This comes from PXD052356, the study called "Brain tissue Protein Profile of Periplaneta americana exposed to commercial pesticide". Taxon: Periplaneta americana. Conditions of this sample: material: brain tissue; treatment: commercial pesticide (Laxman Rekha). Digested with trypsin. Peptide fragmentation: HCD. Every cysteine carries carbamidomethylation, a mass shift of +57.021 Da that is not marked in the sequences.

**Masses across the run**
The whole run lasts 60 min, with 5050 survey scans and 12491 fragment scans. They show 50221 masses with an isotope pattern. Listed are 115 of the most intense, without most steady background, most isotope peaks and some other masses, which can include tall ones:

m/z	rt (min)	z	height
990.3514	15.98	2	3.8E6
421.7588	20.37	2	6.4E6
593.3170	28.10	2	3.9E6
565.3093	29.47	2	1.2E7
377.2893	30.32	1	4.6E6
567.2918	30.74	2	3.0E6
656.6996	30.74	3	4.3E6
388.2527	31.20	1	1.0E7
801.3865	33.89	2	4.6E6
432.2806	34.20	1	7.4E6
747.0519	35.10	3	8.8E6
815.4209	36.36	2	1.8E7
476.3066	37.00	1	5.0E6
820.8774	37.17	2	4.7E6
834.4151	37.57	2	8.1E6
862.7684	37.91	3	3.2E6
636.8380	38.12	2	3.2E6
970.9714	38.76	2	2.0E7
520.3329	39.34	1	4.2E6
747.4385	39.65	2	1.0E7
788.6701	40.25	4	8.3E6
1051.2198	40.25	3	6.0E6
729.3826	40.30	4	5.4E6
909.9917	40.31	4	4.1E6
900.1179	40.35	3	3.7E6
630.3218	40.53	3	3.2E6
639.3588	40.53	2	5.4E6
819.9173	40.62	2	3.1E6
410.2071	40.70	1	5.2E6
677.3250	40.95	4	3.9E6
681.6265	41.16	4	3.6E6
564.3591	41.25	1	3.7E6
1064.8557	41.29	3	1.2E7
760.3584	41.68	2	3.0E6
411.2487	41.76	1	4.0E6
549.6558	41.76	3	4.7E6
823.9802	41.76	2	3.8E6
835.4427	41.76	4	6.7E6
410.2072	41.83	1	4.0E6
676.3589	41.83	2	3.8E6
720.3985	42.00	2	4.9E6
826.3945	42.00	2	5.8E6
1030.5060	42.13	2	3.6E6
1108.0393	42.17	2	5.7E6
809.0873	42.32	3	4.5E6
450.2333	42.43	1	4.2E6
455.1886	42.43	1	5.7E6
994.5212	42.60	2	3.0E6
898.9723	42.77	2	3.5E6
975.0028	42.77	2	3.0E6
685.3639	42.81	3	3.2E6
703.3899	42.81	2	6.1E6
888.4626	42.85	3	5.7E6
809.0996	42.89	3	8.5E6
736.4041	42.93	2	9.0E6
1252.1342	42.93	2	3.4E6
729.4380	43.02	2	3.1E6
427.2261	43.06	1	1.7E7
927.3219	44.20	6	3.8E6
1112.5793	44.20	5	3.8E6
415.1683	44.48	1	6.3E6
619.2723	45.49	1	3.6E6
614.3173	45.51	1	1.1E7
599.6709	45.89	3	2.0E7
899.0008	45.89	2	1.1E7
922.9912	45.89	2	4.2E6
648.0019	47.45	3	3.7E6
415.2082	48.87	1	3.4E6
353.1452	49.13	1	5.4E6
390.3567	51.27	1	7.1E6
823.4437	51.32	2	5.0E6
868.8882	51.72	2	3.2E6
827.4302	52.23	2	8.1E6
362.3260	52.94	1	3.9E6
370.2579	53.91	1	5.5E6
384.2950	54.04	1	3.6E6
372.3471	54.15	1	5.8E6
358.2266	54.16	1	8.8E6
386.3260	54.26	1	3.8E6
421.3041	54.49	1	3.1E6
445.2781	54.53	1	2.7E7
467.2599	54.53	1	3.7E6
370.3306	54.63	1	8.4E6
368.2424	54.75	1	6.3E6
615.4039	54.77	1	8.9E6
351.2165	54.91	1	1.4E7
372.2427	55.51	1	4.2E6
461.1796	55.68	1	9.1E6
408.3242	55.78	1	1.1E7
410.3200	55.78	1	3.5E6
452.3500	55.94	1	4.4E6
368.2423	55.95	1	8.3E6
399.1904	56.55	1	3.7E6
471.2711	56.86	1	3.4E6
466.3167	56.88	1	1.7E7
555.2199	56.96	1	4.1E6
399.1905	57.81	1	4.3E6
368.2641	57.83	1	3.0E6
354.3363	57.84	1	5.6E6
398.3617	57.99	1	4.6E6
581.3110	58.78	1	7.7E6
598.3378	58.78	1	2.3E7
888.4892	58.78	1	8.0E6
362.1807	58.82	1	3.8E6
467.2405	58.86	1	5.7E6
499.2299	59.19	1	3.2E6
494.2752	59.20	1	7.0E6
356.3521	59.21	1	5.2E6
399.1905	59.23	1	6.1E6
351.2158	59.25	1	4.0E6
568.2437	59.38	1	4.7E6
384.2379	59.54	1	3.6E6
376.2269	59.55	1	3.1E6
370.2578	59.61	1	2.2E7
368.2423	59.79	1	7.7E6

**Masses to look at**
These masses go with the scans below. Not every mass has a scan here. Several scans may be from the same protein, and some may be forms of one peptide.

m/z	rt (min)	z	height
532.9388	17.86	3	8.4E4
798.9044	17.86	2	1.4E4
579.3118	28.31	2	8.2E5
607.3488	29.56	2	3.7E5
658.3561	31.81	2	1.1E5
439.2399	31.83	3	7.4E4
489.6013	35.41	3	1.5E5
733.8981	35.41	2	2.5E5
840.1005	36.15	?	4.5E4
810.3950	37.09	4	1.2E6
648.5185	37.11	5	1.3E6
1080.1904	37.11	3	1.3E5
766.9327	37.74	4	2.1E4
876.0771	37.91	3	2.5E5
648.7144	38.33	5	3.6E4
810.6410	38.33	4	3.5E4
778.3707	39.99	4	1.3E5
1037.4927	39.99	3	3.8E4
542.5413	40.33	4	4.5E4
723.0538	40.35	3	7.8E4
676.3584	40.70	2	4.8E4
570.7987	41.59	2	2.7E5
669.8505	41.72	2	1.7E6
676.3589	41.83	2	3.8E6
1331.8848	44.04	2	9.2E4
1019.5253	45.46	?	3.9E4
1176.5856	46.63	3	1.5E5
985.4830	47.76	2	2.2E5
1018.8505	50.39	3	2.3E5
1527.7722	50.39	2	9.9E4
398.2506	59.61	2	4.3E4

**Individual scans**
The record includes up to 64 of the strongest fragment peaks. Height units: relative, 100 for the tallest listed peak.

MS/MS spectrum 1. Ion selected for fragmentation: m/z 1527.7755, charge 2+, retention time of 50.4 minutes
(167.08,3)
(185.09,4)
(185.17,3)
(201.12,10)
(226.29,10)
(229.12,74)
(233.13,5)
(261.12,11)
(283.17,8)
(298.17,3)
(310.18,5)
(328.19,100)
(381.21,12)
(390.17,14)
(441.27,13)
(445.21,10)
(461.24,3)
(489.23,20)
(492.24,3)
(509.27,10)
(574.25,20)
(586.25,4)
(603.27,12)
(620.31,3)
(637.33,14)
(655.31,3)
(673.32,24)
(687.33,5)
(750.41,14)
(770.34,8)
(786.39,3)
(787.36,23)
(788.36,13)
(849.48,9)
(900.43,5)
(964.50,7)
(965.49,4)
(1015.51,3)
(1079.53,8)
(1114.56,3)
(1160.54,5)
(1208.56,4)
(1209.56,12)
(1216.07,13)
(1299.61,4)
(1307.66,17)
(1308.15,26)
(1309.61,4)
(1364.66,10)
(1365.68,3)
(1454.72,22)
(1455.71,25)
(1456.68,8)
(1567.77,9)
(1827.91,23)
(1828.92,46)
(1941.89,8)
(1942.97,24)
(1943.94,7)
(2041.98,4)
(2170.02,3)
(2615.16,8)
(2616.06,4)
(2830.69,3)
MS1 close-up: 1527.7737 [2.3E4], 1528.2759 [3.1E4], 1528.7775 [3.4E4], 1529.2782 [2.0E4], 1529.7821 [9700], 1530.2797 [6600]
Assigned peaks:
- 310.18: y2
- 381.21: y3
- 509.27: y4
- 637.33: y5
- 750.41: y6
- 849.48: y7
- 964.50: y8
- 1079.53: y9
- 1208.56: y10
- 1307.66: y11
- 1454.72: y12
- 1827.91: y15
- 229.12: b2
- 328.19: b3
- 441.27: b4
- 492.24: y4-NH3
- 620.31: y5-NH3
- 1828.92: b16-H2O
- 201.12: a2
- 167.08: PS-H2O internal
- 185.09: PS internal
- 233.13: PY-CO internal
- 261.12: PY internal
- 298.17: LPS internal
- 390.17: PYE internal
- 445.21: PSPY internal
- 489.23: PYEV internal
- 603.27: PYEVN internal
- 673.32: PSPYEV internal
- 1455.71: y12 isotope
Peptide: DLVLPSPYEVNPYLFVEDDVIQQAYK
ID confidence: firm

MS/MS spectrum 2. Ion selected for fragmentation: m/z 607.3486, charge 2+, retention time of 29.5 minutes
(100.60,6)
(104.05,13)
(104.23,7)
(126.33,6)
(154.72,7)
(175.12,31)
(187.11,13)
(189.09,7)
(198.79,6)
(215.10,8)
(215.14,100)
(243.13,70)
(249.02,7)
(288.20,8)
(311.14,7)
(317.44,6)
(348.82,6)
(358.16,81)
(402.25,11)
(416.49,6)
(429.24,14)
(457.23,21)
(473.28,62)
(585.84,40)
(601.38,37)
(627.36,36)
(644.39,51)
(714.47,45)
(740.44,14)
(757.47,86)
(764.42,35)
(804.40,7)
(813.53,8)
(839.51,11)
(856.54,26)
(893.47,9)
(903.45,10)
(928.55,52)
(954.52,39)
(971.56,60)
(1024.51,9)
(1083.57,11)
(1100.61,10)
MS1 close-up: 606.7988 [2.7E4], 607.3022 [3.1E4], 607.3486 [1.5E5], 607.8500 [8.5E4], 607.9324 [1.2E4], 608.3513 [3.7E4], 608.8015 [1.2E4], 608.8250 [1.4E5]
Assigned peaks:
- 175.12: y1
- 288.20: y2
- 402.25: y3
- 473.28: y4
- 644.39: y5
- 757.47: y6
- 856.54: y7
- 971.56: y8
- 1100.61: y9
- 243.13: b2
- 358.16: b3
- 457.23: b4
- 627.36: y5-NH3
- 740.44: y6-NH3
- 839.51: y7-NH3
- 215.14: a2
- 429.24: a4
- 187.11: DV-CO internal
- 215.10: DV internal
Peptide: LEDVLK[+43.0058]ANIR
ID confidence: good

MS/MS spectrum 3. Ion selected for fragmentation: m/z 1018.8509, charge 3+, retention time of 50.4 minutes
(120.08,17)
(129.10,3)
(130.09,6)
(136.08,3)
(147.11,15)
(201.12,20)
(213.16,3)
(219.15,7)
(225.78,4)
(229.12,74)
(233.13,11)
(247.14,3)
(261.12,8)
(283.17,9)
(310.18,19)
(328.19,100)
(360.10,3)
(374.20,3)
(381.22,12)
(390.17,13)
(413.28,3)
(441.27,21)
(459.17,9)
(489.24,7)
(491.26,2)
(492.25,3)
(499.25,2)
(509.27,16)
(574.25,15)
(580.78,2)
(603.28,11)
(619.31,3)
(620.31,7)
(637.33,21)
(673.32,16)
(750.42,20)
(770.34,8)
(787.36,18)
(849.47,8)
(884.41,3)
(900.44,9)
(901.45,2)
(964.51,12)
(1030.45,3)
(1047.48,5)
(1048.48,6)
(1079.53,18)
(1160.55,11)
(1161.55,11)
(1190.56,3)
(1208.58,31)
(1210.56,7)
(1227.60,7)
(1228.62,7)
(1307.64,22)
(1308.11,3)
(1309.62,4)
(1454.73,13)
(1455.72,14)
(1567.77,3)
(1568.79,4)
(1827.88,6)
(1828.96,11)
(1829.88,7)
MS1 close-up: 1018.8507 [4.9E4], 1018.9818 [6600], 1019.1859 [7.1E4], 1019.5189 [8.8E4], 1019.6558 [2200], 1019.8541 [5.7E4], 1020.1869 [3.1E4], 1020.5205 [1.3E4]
The same neutral mass as scan 1, in a different charge state and at about the same time. The peaks in common include that scan's y5, y6, y7, y8, y9, y10, y11 and y12.
Assigned peaks:
- 147.11: y1
- 310.18: y2
- 381.22: y3
- 509.27: y4
- 637.33: y5
- 750.42: y6
- 849.47: y7
- 964.51: y8
- 1079.53: y9
- 1208.58: y10
- 1307.64: y11
- 1454.73: y12
- 1567.77: y13
- 229.12: b2
- 328.19: b3
- 441.27: b4
- 129.10: y1-H2O
- 130.09: y1-NH3
- 492.25: y4-NH3
- 620.31: y5-NH3
- 1190.56: y10-H2O
- 1828.96: b16-H2O
- 201.12: a2
- 413.28: a4
- 213.16: LV internal
- 219.15: FV-CO internal
- 233.13: PY-CO internal
- 247.14: FV internal
- 261.12: PY internal
- 360.10: EDD internal
- 374.20: PYL internal
- 390.17: PYE internal
- 459.17: VEDD internal
- 489.24: PYEV internal
- 574.25: PSPYE internal
- 603.28: PYEVN internal
- 673.32: PSPYEV internal
- 120.08: imm F
- 136.08: imm Y
- 1568.79: y13 isotope
Peptide: DLVLPSPYEVNPYLFVEDDVIQQAYK
ID confidence: firm

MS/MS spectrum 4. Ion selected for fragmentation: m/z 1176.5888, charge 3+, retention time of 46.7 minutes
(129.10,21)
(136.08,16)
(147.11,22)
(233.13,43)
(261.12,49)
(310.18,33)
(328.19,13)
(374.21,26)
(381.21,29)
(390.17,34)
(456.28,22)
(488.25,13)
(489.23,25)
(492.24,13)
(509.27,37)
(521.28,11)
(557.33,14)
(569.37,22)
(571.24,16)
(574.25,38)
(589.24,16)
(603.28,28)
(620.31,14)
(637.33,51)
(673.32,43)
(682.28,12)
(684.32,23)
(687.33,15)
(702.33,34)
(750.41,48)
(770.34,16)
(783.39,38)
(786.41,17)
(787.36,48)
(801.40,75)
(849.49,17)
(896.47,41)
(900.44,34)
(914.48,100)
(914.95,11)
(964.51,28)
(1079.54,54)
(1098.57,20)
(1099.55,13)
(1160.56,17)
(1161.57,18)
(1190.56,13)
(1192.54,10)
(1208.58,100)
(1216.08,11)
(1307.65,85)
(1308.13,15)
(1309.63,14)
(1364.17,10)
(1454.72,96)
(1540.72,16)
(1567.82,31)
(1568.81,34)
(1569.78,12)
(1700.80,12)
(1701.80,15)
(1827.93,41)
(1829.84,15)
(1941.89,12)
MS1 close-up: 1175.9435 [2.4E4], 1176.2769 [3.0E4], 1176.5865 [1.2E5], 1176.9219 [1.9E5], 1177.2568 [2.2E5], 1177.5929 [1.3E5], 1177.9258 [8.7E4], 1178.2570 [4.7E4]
Relative to scan 1, this peptide measures about 473.21 Da heavier. The peaks in common include scan 1's y6, y7, y8, y9, y10, y11, y12 and y15. Shifted by that mass: that scan's b2 to 702.33 (b6 here), b3 to 801.40 (b7 here), b4 to 914.48 (b8 here).
Assigned peaks:
- 147.11: y1
- 310.18: y2
- 381.21: y3
- 509.27: y4
- 637.33: y5
- 750.41: y6
- 849.49: y7
- 964.51: y8
- 1079.54: y9
- 1208.58: y10
- 1307.65: y11
- 1454.72: y12
- 1567.82: y13
- 1827.93: y15
- 589.24: b5
- 702.33: b6
- 801.40: b7
- 914.48: b8
- 1098.57: b10
- 129.10: y1-H2O
- 492.24: y4-NH3
- 571.24: b5-H2O
- 684.32: b6-H2O
- 783.39: b7-H2O
- 896.47: b8-H2O
- 1569.78: b14-NH3
- 233.13: PY-CO internal
- 261.12: PY internal
- 328.19: DLV internal
- 374.21: PYL internal
- 390.17: PYE internal
- 456.28: KDLV internal
- 488.25: NPYL internal
- 489.23: PYEV internal
- 521.28: PYLF internal
- 574.25: PSPYE internal
- 603.28: PYEVN internal
- 673.32: PSPYEV internal
- 136.08: imm Y
- 1568.81: y13 isotope
Peptide: EDTKDLVLPSPYEVNPYLFVEDDVIQQAYK
ID confidence: firm

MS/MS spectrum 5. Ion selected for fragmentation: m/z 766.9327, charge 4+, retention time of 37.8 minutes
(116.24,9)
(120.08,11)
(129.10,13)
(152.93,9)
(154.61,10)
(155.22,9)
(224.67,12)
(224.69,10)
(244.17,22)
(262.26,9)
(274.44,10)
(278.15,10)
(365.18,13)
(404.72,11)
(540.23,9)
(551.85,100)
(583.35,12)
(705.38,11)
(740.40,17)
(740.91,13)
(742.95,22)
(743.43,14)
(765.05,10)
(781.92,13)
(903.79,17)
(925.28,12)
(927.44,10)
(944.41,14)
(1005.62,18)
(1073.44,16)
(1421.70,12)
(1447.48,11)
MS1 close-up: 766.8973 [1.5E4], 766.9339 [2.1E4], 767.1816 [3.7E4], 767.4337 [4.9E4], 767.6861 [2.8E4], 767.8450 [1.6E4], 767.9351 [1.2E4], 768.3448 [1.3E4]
Assigned peaks: nothing assigned
Peptide: unidentified

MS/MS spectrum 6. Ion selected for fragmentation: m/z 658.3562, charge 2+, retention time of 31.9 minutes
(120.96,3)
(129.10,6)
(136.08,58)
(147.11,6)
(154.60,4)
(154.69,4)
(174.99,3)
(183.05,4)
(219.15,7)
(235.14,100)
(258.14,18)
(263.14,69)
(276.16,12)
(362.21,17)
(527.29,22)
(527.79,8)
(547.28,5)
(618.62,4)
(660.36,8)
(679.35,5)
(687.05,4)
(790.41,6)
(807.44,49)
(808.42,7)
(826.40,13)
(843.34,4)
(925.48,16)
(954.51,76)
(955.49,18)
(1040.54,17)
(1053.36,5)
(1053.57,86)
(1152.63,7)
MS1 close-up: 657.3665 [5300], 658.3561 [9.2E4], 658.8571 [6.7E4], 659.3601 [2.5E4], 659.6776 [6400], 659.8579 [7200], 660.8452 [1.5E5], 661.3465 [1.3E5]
Assigned peaks:
- 147.11: y1
- 276.16: y2
- 547.28: y4
- 660.36: y5
- 807.44: y6
- 954.51: y7
- 1053.57: y8
- 527.29: y8 2+
- 1152.63: y9
- 263.14: b2
- 362.21: b3
- 129.10: y1-H2O
- 258.14: y2-H2O
- 790.41: y6-NH3
- 235.14: a2
- 136.08: imm Y
Peptide: YVVFFIRDEK
ID confidence: firm

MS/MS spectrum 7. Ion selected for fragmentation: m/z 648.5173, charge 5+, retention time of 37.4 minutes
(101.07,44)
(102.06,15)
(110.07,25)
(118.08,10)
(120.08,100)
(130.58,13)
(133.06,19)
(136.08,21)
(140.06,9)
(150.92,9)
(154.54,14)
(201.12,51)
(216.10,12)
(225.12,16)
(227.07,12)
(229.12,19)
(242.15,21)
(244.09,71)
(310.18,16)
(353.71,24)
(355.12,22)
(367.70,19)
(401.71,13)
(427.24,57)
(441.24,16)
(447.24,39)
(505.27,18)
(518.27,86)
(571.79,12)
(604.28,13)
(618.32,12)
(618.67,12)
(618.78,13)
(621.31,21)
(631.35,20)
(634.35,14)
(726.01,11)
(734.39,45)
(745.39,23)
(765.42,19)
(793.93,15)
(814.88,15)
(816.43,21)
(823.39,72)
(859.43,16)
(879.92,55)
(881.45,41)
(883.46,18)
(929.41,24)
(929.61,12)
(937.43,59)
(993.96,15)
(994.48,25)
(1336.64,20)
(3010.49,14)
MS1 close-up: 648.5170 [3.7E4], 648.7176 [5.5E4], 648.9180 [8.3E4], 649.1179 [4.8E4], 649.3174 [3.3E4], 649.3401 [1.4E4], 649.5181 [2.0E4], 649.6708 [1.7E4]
Assigned peaks:
- 310.18: y2
- 447.24: y3
- 518.27: y4
- 631.35: y5
- 745.39: y6
- 816.43: y7
- 1336.64: y11
- 823.39: y14 2+
- 879.92: y15 2+
- 937.43: y16 2+
- 242.15: b2
- 621.31: b5
- 734.39: b6
- 367.70: b6 2+
- 881.45: b7
- 441.24: b7 2+
- 505.27: b8 2+
- 814.88: y14-NH3 2+
- 225.12: b2-NH3
- 604.28: b5-NH3
- 201.12: ID-CO internal
- 216.10: QD-CO internal
- 229.12: ID internal
- 244.09: QD internal
- 101.07: imm Q
- 102.06: imm E
- 110.07: imm H
- 120.08: imm F
- 136.08: imm Y
Peptide: LQQHNLFQDQIDIGDHYDIEANIAHYK
ID confidence: firm

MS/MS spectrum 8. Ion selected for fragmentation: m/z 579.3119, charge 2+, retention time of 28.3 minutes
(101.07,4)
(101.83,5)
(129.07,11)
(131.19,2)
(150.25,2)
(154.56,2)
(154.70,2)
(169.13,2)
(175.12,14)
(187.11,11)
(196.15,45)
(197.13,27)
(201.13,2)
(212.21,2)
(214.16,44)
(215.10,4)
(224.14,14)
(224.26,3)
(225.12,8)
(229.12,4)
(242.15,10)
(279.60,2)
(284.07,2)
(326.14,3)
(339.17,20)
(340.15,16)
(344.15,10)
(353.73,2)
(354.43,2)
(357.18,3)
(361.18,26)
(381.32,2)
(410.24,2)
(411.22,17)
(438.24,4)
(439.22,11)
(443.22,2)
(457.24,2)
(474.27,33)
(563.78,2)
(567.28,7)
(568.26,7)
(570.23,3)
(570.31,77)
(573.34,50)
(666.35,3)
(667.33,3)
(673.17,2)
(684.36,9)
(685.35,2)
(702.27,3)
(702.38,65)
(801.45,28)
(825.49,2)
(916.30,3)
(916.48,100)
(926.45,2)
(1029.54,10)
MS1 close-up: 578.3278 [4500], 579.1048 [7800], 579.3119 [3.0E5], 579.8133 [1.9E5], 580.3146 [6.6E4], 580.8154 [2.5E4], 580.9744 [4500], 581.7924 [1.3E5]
Assigned peaks:
- 175.12: y1
- 361.18: y3
- 474.27: y4
- 573.34: y5
- 702.38: y6
- 801.45: y7
- 916.48: y8
- 242.15: b2
- 357.18: b3
- 684.36: b6
- 457.24: y4-NH3
- 685.35: y6-NH3
- 224.14: b2-H2O
- 225.12: b2-NH3
- 339.17: b3-H2O
- 340.15: b3-NH3
- 438.24: b4-H2O
- 439.22: b4-NH3
- 567.28: b5-H2O
- 568.26: b5-NH3
- 666.35: b6-H2O
- 667.33: b6-NH3
- 101.07: a1
- 214.16: a2
- 570.31: precursor-H2O 2+
- 187.11: DV-CO internal
- 215.10: DV internal
- 229.12: ID internal
- 344.15: DVE internal
- 443.22: DVEV internal
Peptide: QIDVEVIGER
ID confidence: firm

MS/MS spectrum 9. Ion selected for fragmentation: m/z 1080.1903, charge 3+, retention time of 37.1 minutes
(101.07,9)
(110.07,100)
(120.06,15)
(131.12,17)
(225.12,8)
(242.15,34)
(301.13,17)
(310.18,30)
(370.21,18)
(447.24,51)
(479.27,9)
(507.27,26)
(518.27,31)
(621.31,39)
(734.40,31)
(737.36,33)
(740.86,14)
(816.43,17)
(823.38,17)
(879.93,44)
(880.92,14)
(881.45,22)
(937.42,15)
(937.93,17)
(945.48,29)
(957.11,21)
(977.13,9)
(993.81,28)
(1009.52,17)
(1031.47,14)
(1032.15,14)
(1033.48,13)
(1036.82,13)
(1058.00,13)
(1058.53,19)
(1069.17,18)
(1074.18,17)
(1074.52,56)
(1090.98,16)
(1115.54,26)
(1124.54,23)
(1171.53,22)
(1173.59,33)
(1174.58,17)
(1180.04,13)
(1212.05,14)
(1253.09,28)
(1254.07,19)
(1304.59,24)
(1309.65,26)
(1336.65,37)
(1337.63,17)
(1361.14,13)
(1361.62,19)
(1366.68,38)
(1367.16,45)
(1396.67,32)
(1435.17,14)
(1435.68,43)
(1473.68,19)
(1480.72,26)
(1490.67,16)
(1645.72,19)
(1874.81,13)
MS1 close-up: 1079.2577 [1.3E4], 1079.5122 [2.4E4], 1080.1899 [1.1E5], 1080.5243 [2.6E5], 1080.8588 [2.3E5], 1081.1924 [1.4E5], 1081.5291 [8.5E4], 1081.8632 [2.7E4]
Same neutral mass as scan 7, in a different charge state and at about the same time. Recurring here: that scan's b7, y2, y3, y4, y7, y11, y14 2+ and y15 2+.
Assigned peaks:
- 310.18: y2
- 447.24: y3
- 518.27: y4
- 816.43: y7
- 945.48: y8
- 1173.59: y10
- 1336.65: y11
- 1473.68: y12
- 737.36: y12 2+
- 823.38: y14 2+
- 879.93: y15 2+
- 1058.00: y18 2+
- 1115.54: y19 2+
- 1253.09: y21 2+
- 1309.65: y22 2+
- 1435.17: y24 2+
- 242.15: b2
- 370.21: b3
- 507.27: b4
- 621.31: b5
- 734.40: b6
- 881.45: b7
- 1009.52: b8
- 1124.54: b9
- 1480.72: b12
- 740.86: b12 2+
- 1033.48: b17 2+
- 1090.98: b18 2+
- 1212.05: b20 2+
- 1304.59: b22 2+
- 1361.14: b23 2+
- 1396.67: b24 2+
- 1490.67: y25-NH3 2+
- 225.12: b2-NH3
- 479.27: a4
- 1074.18: precursor-H2O 3+
- 1074.52: precursor-NH3 3+
- 301.13: HY internal
- 101.07: imm Q
- 110.07: imm H
- 1435.68: y24 2+ isotope
Peptide: LQQHNLFQDQIDIGDHYDIEANIAHYK
ID confidence: firm

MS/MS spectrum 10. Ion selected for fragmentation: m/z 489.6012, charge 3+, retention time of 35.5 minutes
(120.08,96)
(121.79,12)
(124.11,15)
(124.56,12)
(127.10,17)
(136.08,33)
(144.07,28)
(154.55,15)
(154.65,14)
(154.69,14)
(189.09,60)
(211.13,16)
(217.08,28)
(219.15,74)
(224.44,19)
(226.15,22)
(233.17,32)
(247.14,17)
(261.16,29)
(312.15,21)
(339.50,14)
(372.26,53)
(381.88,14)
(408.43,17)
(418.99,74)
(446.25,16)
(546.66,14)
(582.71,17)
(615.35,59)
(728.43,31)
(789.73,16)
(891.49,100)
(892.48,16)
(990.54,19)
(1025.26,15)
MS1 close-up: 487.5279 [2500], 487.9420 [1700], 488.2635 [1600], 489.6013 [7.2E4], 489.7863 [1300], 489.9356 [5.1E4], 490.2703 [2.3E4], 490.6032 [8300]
Assigned peaks:
- 372.26: y3
- 615.35: y5
- 728.43: y6
- 891.49: y7
- 446.25: y7 2+
- 217.08: b2
- 312.15: b3-H2O
- 189.09: a2
- 219.15: FV-CO internal
- 226.15: PK internal
- 233.17: LF-CO internal
- 247.14: FV internal
- 261.16: LF internal
- 120.08: imm F
- 136.08: imm Y
Peptide: DTLFVYLENPKK
ID confidence: good

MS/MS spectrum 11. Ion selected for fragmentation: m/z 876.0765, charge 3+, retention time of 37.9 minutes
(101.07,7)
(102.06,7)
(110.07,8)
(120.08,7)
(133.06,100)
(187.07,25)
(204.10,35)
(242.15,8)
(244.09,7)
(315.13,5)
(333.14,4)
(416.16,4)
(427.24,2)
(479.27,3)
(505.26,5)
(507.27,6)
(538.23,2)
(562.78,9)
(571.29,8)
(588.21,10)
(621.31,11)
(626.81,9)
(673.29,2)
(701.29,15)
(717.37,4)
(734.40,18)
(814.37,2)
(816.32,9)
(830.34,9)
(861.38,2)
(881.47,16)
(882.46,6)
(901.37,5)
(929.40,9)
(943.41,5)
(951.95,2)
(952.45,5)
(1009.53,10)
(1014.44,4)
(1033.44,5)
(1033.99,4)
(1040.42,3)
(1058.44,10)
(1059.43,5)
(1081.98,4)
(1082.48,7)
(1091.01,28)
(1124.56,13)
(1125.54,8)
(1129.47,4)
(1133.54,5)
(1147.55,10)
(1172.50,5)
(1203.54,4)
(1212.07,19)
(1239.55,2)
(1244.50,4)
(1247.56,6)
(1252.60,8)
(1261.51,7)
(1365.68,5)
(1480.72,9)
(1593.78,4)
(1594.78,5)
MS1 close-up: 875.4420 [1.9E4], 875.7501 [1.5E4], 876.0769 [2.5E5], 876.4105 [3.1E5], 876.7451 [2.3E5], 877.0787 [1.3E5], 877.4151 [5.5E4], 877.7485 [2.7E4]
Relative to scan 9, this peptide measures about 612.34 Da lighter. Recurring here: that scan's b5, b6, b7, b8, b9, b12, b18 2+ and b20 2+. Shifted by that mass: that scan's y7 to 204.10 (y2 here), y8 to 333.14 (y3 here).
Assigned peaks:
- 133.06: y1
- 204.10: y2
- 333.14: y3
- 861.38: y7
- 1033.44: y9
- 242.15: b2
- 507.27: b4
- 621.31: b5
- 734.40: b6
- 881.47: b7
- 1009.53: b8
- 505.26: b8 2+
- 1124.56: b9
- 562.78: b9 2+
- 1252.60: b10
- 626.81: b10 2+
- 1365.68: b11
- 1480.72: b12
- 1593.78: b13
- 951.95: b16 2+
- 1091.01: b18 2+
- 1147.55: b19 2+
- 1212.07: b20 2+
- 187.07: y2-NH3
- 315.13: y3-H2O
- 1129.47: y10-NH3
- 1244.50: y11-NH3
- 717.37: b6-NH3
- 1081.98: b18-H2O 2+
- 1082.48: b18-NH3 2+
- 1203.54: b20-NH3 2+
- 244.09: QD internal
- 416.16: DHY internal
- 101.07: imm Q
- 102.06: imm E
- 110.07: imm H
- 120.08: imm F
- 952.45: b16 2+ isotope
- 1594.78: b13 isotope
Peptide: LQQHNLFQDQIDIGDHYDIEAN
ID confidence: firm

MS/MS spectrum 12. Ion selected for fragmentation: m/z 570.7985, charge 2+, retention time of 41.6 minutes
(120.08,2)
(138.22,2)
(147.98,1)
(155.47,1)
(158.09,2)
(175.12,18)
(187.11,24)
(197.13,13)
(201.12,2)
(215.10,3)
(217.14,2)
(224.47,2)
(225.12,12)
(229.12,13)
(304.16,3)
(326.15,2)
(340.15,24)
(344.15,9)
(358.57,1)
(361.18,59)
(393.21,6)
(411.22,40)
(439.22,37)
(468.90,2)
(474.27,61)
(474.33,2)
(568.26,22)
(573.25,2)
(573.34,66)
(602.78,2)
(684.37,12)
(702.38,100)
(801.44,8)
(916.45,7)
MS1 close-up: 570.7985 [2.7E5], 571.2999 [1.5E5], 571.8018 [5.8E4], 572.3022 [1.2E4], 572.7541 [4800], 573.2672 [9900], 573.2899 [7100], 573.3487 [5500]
Compared with scan 8, the neutral mass is about 17.03 Da lighter. The peaks in common include scan 8's y1, y3, y4, y5, y6 and y7. Shifted by that mass: that scan's b2 to 225.12, b3 to 340.15.
Assigned peaks:
- 175.12: y1
- 304.16: y2
- 361.18: y3
- 474.27: y4
- 573.34: y5
- 702.38: y6
- 801.44: y7
- 225.12: b2
- 340.15: b3
- 439.22: b4
- 568.26: b5
- 158.09: y1-NH3
- 684.37: y6-H2O
- 197.13: a2
- 411.22: a4
- 187.11: DV-CO internal
- 201.12: ID-CO internal
- 215.10: DV internal
- 229.12: ID internal
- 344.15: DVE internal
Peptide: [-17.0265]-QIDVEVIGER
ID confidence: firm

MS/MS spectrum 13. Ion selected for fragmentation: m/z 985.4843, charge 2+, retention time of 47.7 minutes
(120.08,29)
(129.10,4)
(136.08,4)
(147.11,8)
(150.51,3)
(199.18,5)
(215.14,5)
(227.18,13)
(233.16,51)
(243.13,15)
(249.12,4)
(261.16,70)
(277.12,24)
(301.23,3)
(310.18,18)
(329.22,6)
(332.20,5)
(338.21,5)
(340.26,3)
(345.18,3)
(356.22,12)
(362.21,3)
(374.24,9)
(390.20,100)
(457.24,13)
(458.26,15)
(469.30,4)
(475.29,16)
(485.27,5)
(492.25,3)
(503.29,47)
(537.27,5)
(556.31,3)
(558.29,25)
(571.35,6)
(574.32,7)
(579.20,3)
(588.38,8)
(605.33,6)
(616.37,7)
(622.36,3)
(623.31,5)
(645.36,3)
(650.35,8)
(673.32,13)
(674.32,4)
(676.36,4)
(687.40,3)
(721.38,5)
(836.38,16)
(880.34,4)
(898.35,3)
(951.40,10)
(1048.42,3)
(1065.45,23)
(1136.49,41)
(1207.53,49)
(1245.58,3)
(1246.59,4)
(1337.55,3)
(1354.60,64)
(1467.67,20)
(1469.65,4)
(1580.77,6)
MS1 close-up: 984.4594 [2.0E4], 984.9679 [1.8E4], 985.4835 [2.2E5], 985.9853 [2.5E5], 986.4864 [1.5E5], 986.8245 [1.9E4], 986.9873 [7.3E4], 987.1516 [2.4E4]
Assigned peaks:
- 147.11: y1
- 310.18: y2
- 457.24: y3
- 558.29: y4
- 673.32: y5
- 836.38: y6
- 951.40: y7
- 1065.45: y8
- 1136.49: y9
- 1207.53: y10
- 1354.60: y11
- 1467.67: y12
- 1580.77: y13
- 261.16: b2
- 390.20: b3
- 503.29: b4
- 616.37: b5
- 129.10: y1-H2O
- 1048.42: y8-NH3
- 485.27: b4-H2O
- 233.16: a2
- 362.21: a3
- 475.29: a4
- 588.38: a5
- 199.18: LL-CO internal
- 215.14: EL-CO internal
- 227.18: LL internal
- 243.13: EL internal
- 249.12: TF internal
- 277.12: FE internal
- 332.20: LFA internal
- 338.21: ELL-H2O internal
- 356.22: ELL internal
- 374.24: LLF internal
- 120.08: imm F
- 136.08: imm Y
Peptide: LFELLFAANDYDTFYK
ID confidence: firm

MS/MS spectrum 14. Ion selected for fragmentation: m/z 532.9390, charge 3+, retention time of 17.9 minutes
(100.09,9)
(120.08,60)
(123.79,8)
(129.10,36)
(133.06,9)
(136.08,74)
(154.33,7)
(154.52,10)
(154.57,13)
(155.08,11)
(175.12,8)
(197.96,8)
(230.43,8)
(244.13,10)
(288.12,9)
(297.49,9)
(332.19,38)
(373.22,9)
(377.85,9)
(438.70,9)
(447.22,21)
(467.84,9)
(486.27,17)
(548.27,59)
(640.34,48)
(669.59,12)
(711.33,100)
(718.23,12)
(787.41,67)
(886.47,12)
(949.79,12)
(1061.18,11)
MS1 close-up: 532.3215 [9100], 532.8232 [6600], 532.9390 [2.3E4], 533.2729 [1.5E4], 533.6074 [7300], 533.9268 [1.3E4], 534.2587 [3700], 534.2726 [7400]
Assigned peaks:
- 332.19: y3
- 447.22: y4
- 548.27: y5
- 711.33: y6
- 486.27: b5
- 640.34: b7
- 787.41: b8
- 886.47: b9
- 129.10: y1-H2O
- 244.13: y2-NH3
- 155.08: PG internal
- 288.12: TDA internal
- 120.08: imm F
- 136.08: imm Y
Peptide: KTGQAPGFVYTDANK
ID confidence: firm

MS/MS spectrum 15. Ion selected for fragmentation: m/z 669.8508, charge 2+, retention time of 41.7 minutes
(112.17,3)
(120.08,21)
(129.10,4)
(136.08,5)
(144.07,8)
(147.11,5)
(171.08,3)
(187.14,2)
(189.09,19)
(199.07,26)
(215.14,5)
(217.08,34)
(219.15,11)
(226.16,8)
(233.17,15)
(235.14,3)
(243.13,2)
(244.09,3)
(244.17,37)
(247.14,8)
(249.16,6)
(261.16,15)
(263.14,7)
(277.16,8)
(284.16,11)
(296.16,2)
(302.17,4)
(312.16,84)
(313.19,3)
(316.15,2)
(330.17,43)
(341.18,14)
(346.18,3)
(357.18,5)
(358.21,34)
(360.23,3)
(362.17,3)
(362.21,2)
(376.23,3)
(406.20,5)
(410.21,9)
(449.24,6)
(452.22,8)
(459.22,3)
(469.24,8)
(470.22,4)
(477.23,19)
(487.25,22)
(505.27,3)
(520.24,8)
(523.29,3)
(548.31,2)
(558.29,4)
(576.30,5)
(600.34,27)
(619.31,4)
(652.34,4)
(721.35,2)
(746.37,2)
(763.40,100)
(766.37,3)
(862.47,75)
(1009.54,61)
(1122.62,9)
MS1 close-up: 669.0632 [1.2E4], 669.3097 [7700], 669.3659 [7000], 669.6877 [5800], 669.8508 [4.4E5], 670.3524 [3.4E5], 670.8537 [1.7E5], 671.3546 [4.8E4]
Compared with scan 10, the neutral mass is about 128.09 Da lighter. The peaks in common include that scan's b2. Shifted by that mass: scan 10's y3 to 244.17 (y2 here), y5 to 487.25 (y4 here), y6 to 600.34 (y5 here), y7 to 763.40 (y6 here).
Assigned peaks:
- 147.11: y1
- 244.17: y2
- 358.21: y3
- 487.25: y4
- 600.34: y5
- 763.40: y6
- 862.47: y7
- 1009.54: y8
- 1122.62: y9
- 217.08: b2
- 330.17: b3
- 477.23: b4
- 576.30: b5
- 129.10: y1-H2O
- 226.16: y2-H2O
- 341.18: y3-NH3
- 469.24: y4-H2O
- 470.22: y4-NH3
- 746.37: y6-NH3
- 199.07: b2-H2O
- 312.16: b3-H2O
- 459.22: b4-H2O
- 558.29: b5-H2O
- 721.35: b6-H2O
- 189.09: a2
- 302.17: a3
- 449.24: a4
- 548.31: a5
- 187.14: TL-CO internal
- 215.14: TL internal
- 219.15: FV-CO internal
- 233.17: LF-CO internal
- 235.14: VY-CO internal
- 243.13: LE internal
- 244.09: EN internal
- 247.14: FV internal
- 249.16: YL-CO internal
- 261.16: LF internal
- 263.14: VY internal
- 277.16: YL internal
- 357.18: LEN internal
- 360.23: LFV internal
- 362.21: TLF internal
- 376.23: VYL internal
- 406.20: YLE internal
- 410.21: FVY internal
- 505.27: VYLE internal
- 520.24: YLEN internal
- 523.29: LFVY internal
- 120.08: imm F
- 136.08: imm Y
Peptide: DTLFVYLENPK
ID confidence: firm

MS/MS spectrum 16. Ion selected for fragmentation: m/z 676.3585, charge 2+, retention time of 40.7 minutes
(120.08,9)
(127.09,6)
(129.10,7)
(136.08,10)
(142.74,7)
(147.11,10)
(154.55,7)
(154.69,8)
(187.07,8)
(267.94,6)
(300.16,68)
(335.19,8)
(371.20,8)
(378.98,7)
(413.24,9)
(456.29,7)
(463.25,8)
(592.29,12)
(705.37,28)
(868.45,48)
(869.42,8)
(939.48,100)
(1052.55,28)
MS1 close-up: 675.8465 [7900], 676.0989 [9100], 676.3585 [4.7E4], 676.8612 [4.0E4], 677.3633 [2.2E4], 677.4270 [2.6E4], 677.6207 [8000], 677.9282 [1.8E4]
Assigned peaks:
- 147.11: y1
- 335.19: y3
- 463.25: y4
- 592.29: y5
- 705.37: y6
- 868.45: y7
- 939.48: y8
- 1052.55: y9
- 187.07: b2
- 300.16: b3
- 413.24: b4
- 129.10: y1-H2O
- 136.08: imm Y
Peptide: ADLIAYLEQSTK
ID confidence: firm

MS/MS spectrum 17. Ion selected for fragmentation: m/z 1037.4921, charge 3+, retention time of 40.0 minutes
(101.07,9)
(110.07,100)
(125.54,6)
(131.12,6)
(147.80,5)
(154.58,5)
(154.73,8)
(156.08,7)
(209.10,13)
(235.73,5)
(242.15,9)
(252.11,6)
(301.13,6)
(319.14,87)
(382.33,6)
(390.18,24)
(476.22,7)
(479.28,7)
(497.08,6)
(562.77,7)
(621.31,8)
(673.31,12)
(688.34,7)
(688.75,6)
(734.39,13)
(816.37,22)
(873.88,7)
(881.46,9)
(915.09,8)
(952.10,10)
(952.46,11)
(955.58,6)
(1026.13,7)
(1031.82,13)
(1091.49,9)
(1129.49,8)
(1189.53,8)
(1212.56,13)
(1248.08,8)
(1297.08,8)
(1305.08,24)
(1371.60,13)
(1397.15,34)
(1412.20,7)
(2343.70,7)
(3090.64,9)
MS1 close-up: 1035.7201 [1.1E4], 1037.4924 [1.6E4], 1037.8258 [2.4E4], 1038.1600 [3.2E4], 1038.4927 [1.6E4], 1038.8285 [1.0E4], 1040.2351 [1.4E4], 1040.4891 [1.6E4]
Relative to scan 9, the neutral mass is about 128.09 Da lighter. The peaks in common include scan 9's b2, b5, b6 and b7. Moved by the same mass, divided by the ion's charge: that scan's y3 to 319.14 (y2 here), y4 to 390.18 (y3 here), y7 to 688.34 (y6 here), y12 2+ to 673.31 (y11 2+ here).
Assigned peaks:
- 319.14: y2
- 390.18: y3
- 688.34: y6
- 673.31: y11 2+
- 242.15: b2
- 621.31: b5
- 734.39: b6
- 881.46: b7
- 562.77: b9 2+
- 301.13: y2-H2O
- 1031.82: precursor-NH3 3+
- 209.10: AH internal
- 252.11: HN internal
- 101.07: imm Q
- 110.07: imm H
Peptide: LQQHNLFQDQIDIGDHYDIEANIAHY
ID confidence: good

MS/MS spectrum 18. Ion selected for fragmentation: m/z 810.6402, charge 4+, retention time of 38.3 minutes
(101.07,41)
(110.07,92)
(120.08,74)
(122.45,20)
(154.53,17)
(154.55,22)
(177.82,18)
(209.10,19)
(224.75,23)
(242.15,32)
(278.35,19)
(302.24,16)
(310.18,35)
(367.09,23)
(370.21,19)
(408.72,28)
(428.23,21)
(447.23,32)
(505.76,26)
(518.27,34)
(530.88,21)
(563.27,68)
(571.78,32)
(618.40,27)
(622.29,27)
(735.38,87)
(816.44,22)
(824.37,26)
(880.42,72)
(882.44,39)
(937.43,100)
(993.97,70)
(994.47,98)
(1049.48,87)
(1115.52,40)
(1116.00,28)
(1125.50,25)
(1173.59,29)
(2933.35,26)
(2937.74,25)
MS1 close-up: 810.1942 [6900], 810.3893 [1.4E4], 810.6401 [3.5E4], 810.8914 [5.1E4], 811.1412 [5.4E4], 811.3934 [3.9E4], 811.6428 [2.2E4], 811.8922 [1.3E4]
Against scan 7, the neutral mass is about 0.98 Da heavier. Shared peaks include scan 7's b2, y2, y3, y4, y7 and y16 2+. Shifted by that mass, divided by the ion's charge: that scan's b5 to 622.29, b6 to 735.38, b7 to 882.44, b8 2+ to 505.76.
Assigned peaks:
- 310.18: y2
- 447.23: y3
- 518.27: y4
- 816.44: y7
- 408.72: y7 2+
- 1173.59: y10
- 937.43: y16 2+
- 993.97: y17 2+
- 1115.52: y19 2+
- 242.15: b2
- 370.21: b3
- 622.29: b5
- 735.38: b6
- 882.44: b7
- 505.76: b8 2+
- 563.27: b9 2+
- 1049.48: y18-NH3 2+
- 209.10: AH internal
- 101.07: imm Q
- 110.07: imm H
- 120.08: imm F
- 994.47: y17 2+ isotope
Peptide: LQQHN[+0.9840]LFQDQIDIGDHYDIEANIAHYK
ID confidence: good

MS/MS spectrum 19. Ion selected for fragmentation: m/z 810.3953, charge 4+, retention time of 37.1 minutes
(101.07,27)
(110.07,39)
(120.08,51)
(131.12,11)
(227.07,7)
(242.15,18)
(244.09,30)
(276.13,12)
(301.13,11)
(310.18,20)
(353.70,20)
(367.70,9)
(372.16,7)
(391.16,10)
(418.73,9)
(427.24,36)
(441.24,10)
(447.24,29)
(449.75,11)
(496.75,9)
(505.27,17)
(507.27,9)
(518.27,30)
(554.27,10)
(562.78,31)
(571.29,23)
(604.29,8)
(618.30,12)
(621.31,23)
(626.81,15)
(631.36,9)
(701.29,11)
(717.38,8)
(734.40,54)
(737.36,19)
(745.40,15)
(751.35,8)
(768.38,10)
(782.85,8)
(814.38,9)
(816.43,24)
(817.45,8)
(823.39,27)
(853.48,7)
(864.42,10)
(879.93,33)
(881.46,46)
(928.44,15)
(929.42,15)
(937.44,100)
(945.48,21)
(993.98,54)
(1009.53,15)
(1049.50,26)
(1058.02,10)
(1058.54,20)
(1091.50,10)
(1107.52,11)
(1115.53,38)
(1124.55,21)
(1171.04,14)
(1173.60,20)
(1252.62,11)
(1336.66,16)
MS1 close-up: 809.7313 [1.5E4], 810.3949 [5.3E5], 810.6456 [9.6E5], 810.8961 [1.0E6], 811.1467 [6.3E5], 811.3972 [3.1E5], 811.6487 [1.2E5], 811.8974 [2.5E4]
The same neutral mass as scan 7, in a different charge state and at about the same time. The peaks in common include that scan's y4, y5, y6, y7, y11, y14 2+, y15 2+ and y16 2+.
Assigned peaks:
- 310.18: y2
- 447.24: y3
- 518.27: y4
- 631.36: y5
- 745.40: y6
- 816.43: y7
- 945.48: y8
- 1173.60: y10
- 1336.66: y11
- 737.36: y12 2+
- 823.39: y14 2+
- 879.93: y15 2+
- 937.44: y16 2+
- 993.98: y17 2+
- 1058.02: y18 2+
- 1115.53: y19 2+
- 242.15: b2
- 507.27: b4
- 621.31: b5
- 734.40: b6
- 367.70: b6 2+
- 881.46: b7
- 441.24: b7 2+
- 1009.53: b8
- 505.27: b8 2+
- 1124.55: b9
- 562.78: b9 2+
- 1252.62: b10
- 626.81: b10 2+
- 814.38: y14-H2O 2+
- 1049.50: y18-NH3 2+
- 1171.04: y20-NH3 2+
- 604.29: b5-NH3
- 717.38: b6-NH3
- 496.75: b8-NH3 2+
- 1107.52: b9-NH3
- 554.27: b9-NH3 2+
- 618.30: b10-NH3 2+
- 244.09: QD internal
- 276.13: FQ internal
- 301.13: HY internal
- 391.16: FQD internal
- 101.07: imm Q
- 110.07: imm H
- 120.08: imm F
Peptide: LQQHNLFQDQIDIGDHYDIEANIAHYK
ID confidence: firm

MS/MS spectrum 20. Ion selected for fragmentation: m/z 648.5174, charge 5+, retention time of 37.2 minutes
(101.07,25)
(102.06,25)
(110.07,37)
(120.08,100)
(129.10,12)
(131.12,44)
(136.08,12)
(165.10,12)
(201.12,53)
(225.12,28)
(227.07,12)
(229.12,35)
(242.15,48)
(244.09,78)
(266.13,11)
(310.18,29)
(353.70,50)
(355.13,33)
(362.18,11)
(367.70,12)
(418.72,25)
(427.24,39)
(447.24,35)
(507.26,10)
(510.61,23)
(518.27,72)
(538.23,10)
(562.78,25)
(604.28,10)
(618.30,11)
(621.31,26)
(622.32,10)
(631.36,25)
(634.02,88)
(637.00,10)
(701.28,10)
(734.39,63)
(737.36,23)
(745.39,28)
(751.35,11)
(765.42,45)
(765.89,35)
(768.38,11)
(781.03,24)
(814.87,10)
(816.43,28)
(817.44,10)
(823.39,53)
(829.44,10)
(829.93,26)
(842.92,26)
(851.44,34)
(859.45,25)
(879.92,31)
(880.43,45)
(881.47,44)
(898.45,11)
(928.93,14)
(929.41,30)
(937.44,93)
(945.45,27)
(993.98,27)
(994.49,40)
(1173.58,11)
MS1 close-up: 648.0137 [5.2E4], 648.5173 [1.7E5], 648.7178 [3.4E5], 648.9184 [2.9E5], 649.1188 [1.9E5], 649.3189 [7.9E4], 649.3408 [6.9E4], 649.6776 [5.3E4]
The same precursor as scan 7 and at about the same time. Shared peaks include scan 7's y3, y4, y5, y6, y7, y14 2+, y15 2+ and y16 2+.
Assigned peaks:
- 310.18: y2
- 447.24: y3
- 518.27: y4
- 631.36: y5
- 745.39: y6
- 816.43: y7
- 1173.58: y10
- 737.36: y12 2+
- 823.39: y14 2+
- 879.92: y15 2+
- 937.44: y16 2+
- 993.98: y17 2+
- 242.15: b2
- 507.26: b4
- 621.31: b5
- 734.39: b6
- 367.70: b6 2+
- 881.47: b7
- 562.78: b9 2+
- 129.10: y1-H2O
- 814.87: y14-NH3 2+
- 928.93: y16-NH3 2+
- 225.12: b2-NH3
- 604.28: b5-NH3
- 618.30: b10-NH3 2+
- 201.12: ID-CO internal
- 229.12: ID internal
- 244.09: QD internal
- 266.13: QH internal
- 101.07: imm Q
- 102.06: imm E
- 110.07: imm H
- 120.08: imm F
- 136.08: imm Y
- 880.43: y15 2+ isotope
- 994.49: y17 2+ isotope
Peptide: LQQHNLFQDQIDIGDHYDIEANIAHYK
ID confidence: firm

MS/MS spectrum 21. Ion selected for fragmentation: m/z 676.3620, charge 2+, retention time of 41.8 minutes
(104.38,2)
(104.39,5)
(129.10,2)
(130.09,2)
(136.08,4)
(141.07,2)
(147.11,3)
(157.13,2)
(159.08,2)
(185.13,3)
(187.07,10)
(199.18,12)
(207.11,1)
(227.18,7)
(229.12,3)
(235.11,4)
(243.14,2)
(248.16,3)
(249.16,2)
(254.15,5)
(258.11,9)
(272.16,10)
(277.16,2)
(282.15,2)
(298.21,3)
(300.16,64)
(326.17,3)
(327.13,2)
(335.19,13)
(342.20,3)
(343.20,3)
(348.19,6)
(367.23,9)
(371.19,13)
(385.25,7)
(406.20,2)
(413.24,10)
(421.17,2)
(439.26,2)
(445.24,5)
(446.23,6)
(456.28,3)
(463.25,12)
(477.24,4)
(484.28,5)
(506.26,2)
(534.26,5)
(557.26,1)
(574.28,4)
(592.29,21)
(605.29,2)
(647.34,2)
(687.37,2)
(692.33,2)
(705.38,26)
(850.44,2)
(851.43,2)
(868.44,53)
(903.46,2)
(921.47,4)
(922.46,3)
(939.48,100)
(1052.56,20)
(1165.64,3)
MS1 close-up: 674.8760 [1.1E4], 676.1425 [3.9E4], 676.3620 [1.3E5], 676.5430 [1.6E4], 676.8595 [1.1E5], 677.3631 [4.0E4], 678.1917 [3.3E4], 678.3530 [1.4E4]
Same precursor as scan 16. The peaks in common include that scan's y1, y3, y4, y5, y6, y7, y8 and y9.
Assigned peaks:
- 147.11: y1
- 248.16: y2
- 335.19: y3
- 463.25: y4
- 592.29: y5
- 705.38: y6
- 868.44: y7
- 939.48: y8
- 1052.56: y9
- 1165.64: y10
- 187.07: b2
- 300.16: b3
- 413.24: b4
- 484.28: b5
- 647.34: b6
- 129.10: y1-H2O
- 130.09: y1-NH3
- 445.24: y4-H2O
- 446.23: y4-NH3
- 574.28: y5-H2O
- 687.37: y6-H2O
- 850.44: y7-H2O
- 921.47: y8-H2O
- 922.46: y8-NH3
- 282.15: b3-H2O
- 159.08: a2
- 272.16: a3
- 385.25: a4
- 456.28: a5
- 157.13: IA-CO internal
- 185.13: IA internal
- 199.18: LI-CO internal
- 207.11: AY-CO internal
- 227.18: LI internal
- 229.12: DL internal
- 235.11: AY internal
- 243.14: LE internal
- 249.16: YL-CO internal
- 258.11: EQ internal
- 277.16: YL internal
- 298.21: LIA internal
- 342.20: DLI internal
- 348.19: IAY internal
- 371.19: LEQ internal
- 406.20: YLE internal
- 477.24: AYLE internal
- 534.26: YLEQ internal
- 136.08: imm Y
Peptide: ADLIAYLEQSTK
ID confidence: firm

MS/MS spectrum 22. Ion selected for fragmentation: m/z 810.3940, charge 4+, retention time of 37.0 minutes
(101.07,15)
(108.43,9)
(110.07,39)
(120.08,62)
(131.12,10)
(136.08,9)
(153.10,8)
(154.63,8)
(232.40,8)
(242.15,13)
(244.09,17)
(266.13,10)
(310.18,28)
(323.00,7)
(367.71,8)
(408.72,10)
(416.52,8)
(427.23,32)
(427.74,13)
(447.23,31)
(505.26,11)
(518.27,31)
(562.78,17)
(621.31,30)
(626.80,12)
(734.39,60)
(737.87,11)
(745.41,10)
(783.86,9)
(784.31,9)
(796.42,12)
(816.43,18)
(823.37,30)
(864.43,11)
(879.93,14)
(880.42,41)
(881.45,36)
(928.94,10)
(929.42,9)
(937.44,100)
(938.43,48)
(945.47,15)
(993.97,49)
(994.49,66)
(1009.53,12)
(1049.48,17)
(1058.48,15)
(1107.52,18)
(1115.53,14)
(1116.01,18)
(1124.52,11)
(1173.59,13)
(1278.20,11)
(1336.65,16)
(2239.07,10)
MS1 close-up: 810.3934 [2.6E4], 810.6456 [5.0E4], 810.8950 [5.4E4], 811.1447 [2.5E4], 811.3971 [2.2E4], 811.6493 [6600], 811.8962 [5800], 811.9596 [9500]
The same neutral mass as scan 9, in a different charge state and at about the same time. Shared peaks include that scan's y4, y7, y8, y10, y11, y14 2+, y15 2+ and y19 2+.
Assigned peaks:
- 310.18: y2
- 447.23: y3
- 518.27: y4
- 745.41: y6
- 816.43: y7
- 408.72: y7 2+
- 945.47: y8
- 1173.59: y10
- 1336.65: y11
- 823.37: y14 2+
- 879.93: y15 2+
- 937.44: y16 2+
- 993.97: y17 2+
- 1115.53: y19 2+
- 242.15: b2
- 621.31: b5
- 734.39: b6
- 367.71: b6 2+
- 881.45: b7
- 1009.53: b8
- 505.26: b8 2+
- 562.78: b9 2+
- 626.80: b10 2+
- 928.94: y16-NH3 2+
- 1049.48: y18-NH3 2+
- 864.43: b7-NH3
- 1107.52: b9-NH3
- 244.09: QD internal
- 266.13: QH internal
- 101.07: imm Q
- 110.07: imm H
- 120.08: imm F
- 136.08: imm Y
Peptide: LQQHNLFQDQIDIGDHYDIEANIAHYK
ID confidence: firm

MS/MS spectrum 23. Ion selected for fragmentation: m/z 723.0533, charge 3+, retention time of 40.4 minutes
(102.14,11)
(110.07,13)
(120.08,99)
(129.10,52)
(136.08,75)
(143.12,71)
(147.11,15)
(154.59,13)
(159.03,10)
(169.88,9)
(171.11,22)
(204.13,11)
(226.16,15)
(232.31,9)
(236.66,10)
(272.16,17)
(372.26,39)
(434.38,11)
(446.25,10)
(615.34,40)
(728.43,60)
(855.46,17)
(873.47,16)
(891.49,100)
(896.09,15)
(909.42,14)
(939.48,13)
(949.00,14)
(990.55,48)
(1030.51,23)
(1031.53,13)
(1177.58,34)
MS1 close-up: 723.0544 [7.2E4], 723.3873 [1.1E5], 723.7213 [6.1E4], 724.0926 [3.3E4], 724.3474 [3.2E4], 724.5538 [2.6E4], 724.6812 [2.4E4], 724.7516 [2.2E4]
Against scan 10, this peptide measures about 700.36 Da heavier. Shared peaks include that scan's y3, y5, y6, y7 and y7 2+.
Assigned peaks:
- 147.11: y1
- 372.26: y3
- 615.34: y5
- 728.43: y6
- 891.49: y7
- 446.25: y7 2+
- 990.55: y8
- 855.46: y14 2+
- 171.11: b2
- 272.16: b3
- 1030.51: b9
- 1177.58: b10
- 129.10: y1-H2O
- 873.47: y7-H2O
- 939.48: y15-H2O 2+
- 143.12: a2
- 226.16: PK internal
- 120.08: imm F
- 136.08: imm Y
Peptide: GITWN[+0.9840]KDTLFVYLENPKK
ID confidence: good

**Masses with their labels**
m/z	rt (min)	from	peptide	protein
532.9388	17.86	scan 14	KTGQAPGFVYTDANK	Per a 15 allergen (A0A2P0XJ09)
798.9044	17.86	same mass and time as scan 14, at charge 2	KTGQAPGFVYTDANK	Per a 15 allergen (A0A2P0XJ09)
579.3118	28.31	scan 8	QIDVEVIGER	Per a 16 allergen (A0A9E7VBS7)
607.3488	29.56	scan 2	LEDVLK[+43.0058]ANIR	a variant or close relative of Uncharacterized protein (A0ABQ8SW38)
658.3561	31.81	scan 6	YVVFFIRDEK	Per a 16 allergen (A0A9E7VBS7)
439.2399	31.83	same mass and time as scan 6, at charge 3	YVVFFIRDEK	Per a 16 allergen (A0A9E7VBS7)
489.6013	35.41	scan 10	DTLFVYLENPKK	Per a 15 allergen (A0A2P0XJ09)
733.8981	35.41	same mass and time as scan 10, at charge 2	DTLFVYLENPKK	Per a 15 allergen (A0A2P0XJ09)
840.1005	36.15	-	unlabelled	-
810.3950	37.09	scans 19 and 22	LQQHNLFQDQIDIGDHYDIEANIAHYK	a variant or close relative of Uncharacterized protein (A0ABQ8SW38)
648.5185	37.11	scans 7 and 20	LQQHNLFQDQIDIGDHYDIEANIAHYK	a variant or close relative of Uncharacterized protein (A0ABQ8SW38)
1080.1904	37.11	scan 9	LQQHNLFQDQIDIGDHYDIEANIAHYK	a variant or close relative of Uncharacterized protein (A0ABQ8SW38)
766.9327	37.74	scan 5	unlabelled	-
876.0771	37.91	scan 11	LQQHNLFQDQIDIGDHYDIEAN	a variant or close relative of Uncharacterized protein (A0ABQ8SW38)
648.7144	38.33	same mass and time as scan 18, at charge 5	LQQHN[+0.9840]LFQDQIDIGDHYDIEANIAHYK	a variant or close relative of Uncharacterized protein (A0ABQ8SW38)
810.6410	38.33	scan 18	LQQHN[+0.9840]LFQDQIDIGDHYDIEANIAHYK	a variant or close relative of Uncharacterized protein (A0ABQ8SW38)
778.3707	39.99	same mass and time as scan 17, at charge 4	LQQHNLFQDQIDIGDHYDIEANIAHY	a variant or close relative of Uncharacterized protein (A0ABQ8SW38)
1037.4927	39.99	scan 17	LQQHNLFQDQIDIGDHYDIEANIAHY	a variant or close relative of Uncharacterized protein (A0ABQ8SW38)
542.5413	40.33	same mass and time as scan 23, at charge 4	GITWN[+0.9840]KDTLFVYLENPKK	Per a 15 allergen (A0A2P0XJ09)
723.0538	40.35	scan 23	GITWN[+0.9840]KDTLFVYLENPKK	Per a 15 allergen (A0A2P0XJ09)
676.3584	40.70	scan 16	ADLIAYLEQSTK	Per a 15 allergen (A0A2P0XJ09)
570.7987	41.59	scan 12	[-17.0265]-QIDVEVIGER	Per a 16 allergen (A0A9E7VBS7)
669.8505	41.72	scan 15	DTLFVYLENPK	Per a 15 allergen (A0A2P0XJ09)
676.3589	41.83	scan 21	ADLIAYLEQSTK	Per a 15 allergen (A0A2P0XJ09)
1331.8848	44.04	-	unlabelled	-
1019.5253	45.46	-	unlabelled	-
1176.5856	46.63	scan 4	EDTKDLVLPSPYEVNPYLFVEDDVIQQAYK	a variant or close relative of Uncharacterized protein (A0ABQ8SW38)
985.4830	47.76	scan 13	LFELLFAANDYDTFYK	a variant or close relative of Uncharacterized protein (A0ABQ8SW38)
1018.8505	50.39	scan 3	DLVLPSPYEVNPYLFVEDDVIQQAYK	a variant or close relative of Uncharacterized protein (A0ABQ8SW38)
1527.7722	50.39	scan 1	DLVLPSPYEVNPYLFVEDDVIQQAYK	a variant or close relative of Uncharacterized protein (A0ABQ8SW38)
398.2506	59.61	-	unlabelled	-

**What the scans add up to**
- Scans 1, 2, 3, 4, 7, 9, 11, 13, 17, 18, 19, 20 and 22: 7 peptides of Uncharacterized protein (ANN_14359, A0ABQ8SW38) or of its close relatives.
- Scans 6, 8 and 12: 2 peptides of Per a 16 allergen (A0A9E7VBS7). These scans cover residues 26-45 of its 148 residues.
- Scans 10, 14, 15, 16, 21 and 23: 5 peptides of Per a 15 allergen (A0A2P0XJ09). These scans cover residues 44-58, 61-78 and 97-108 of its 108 residues.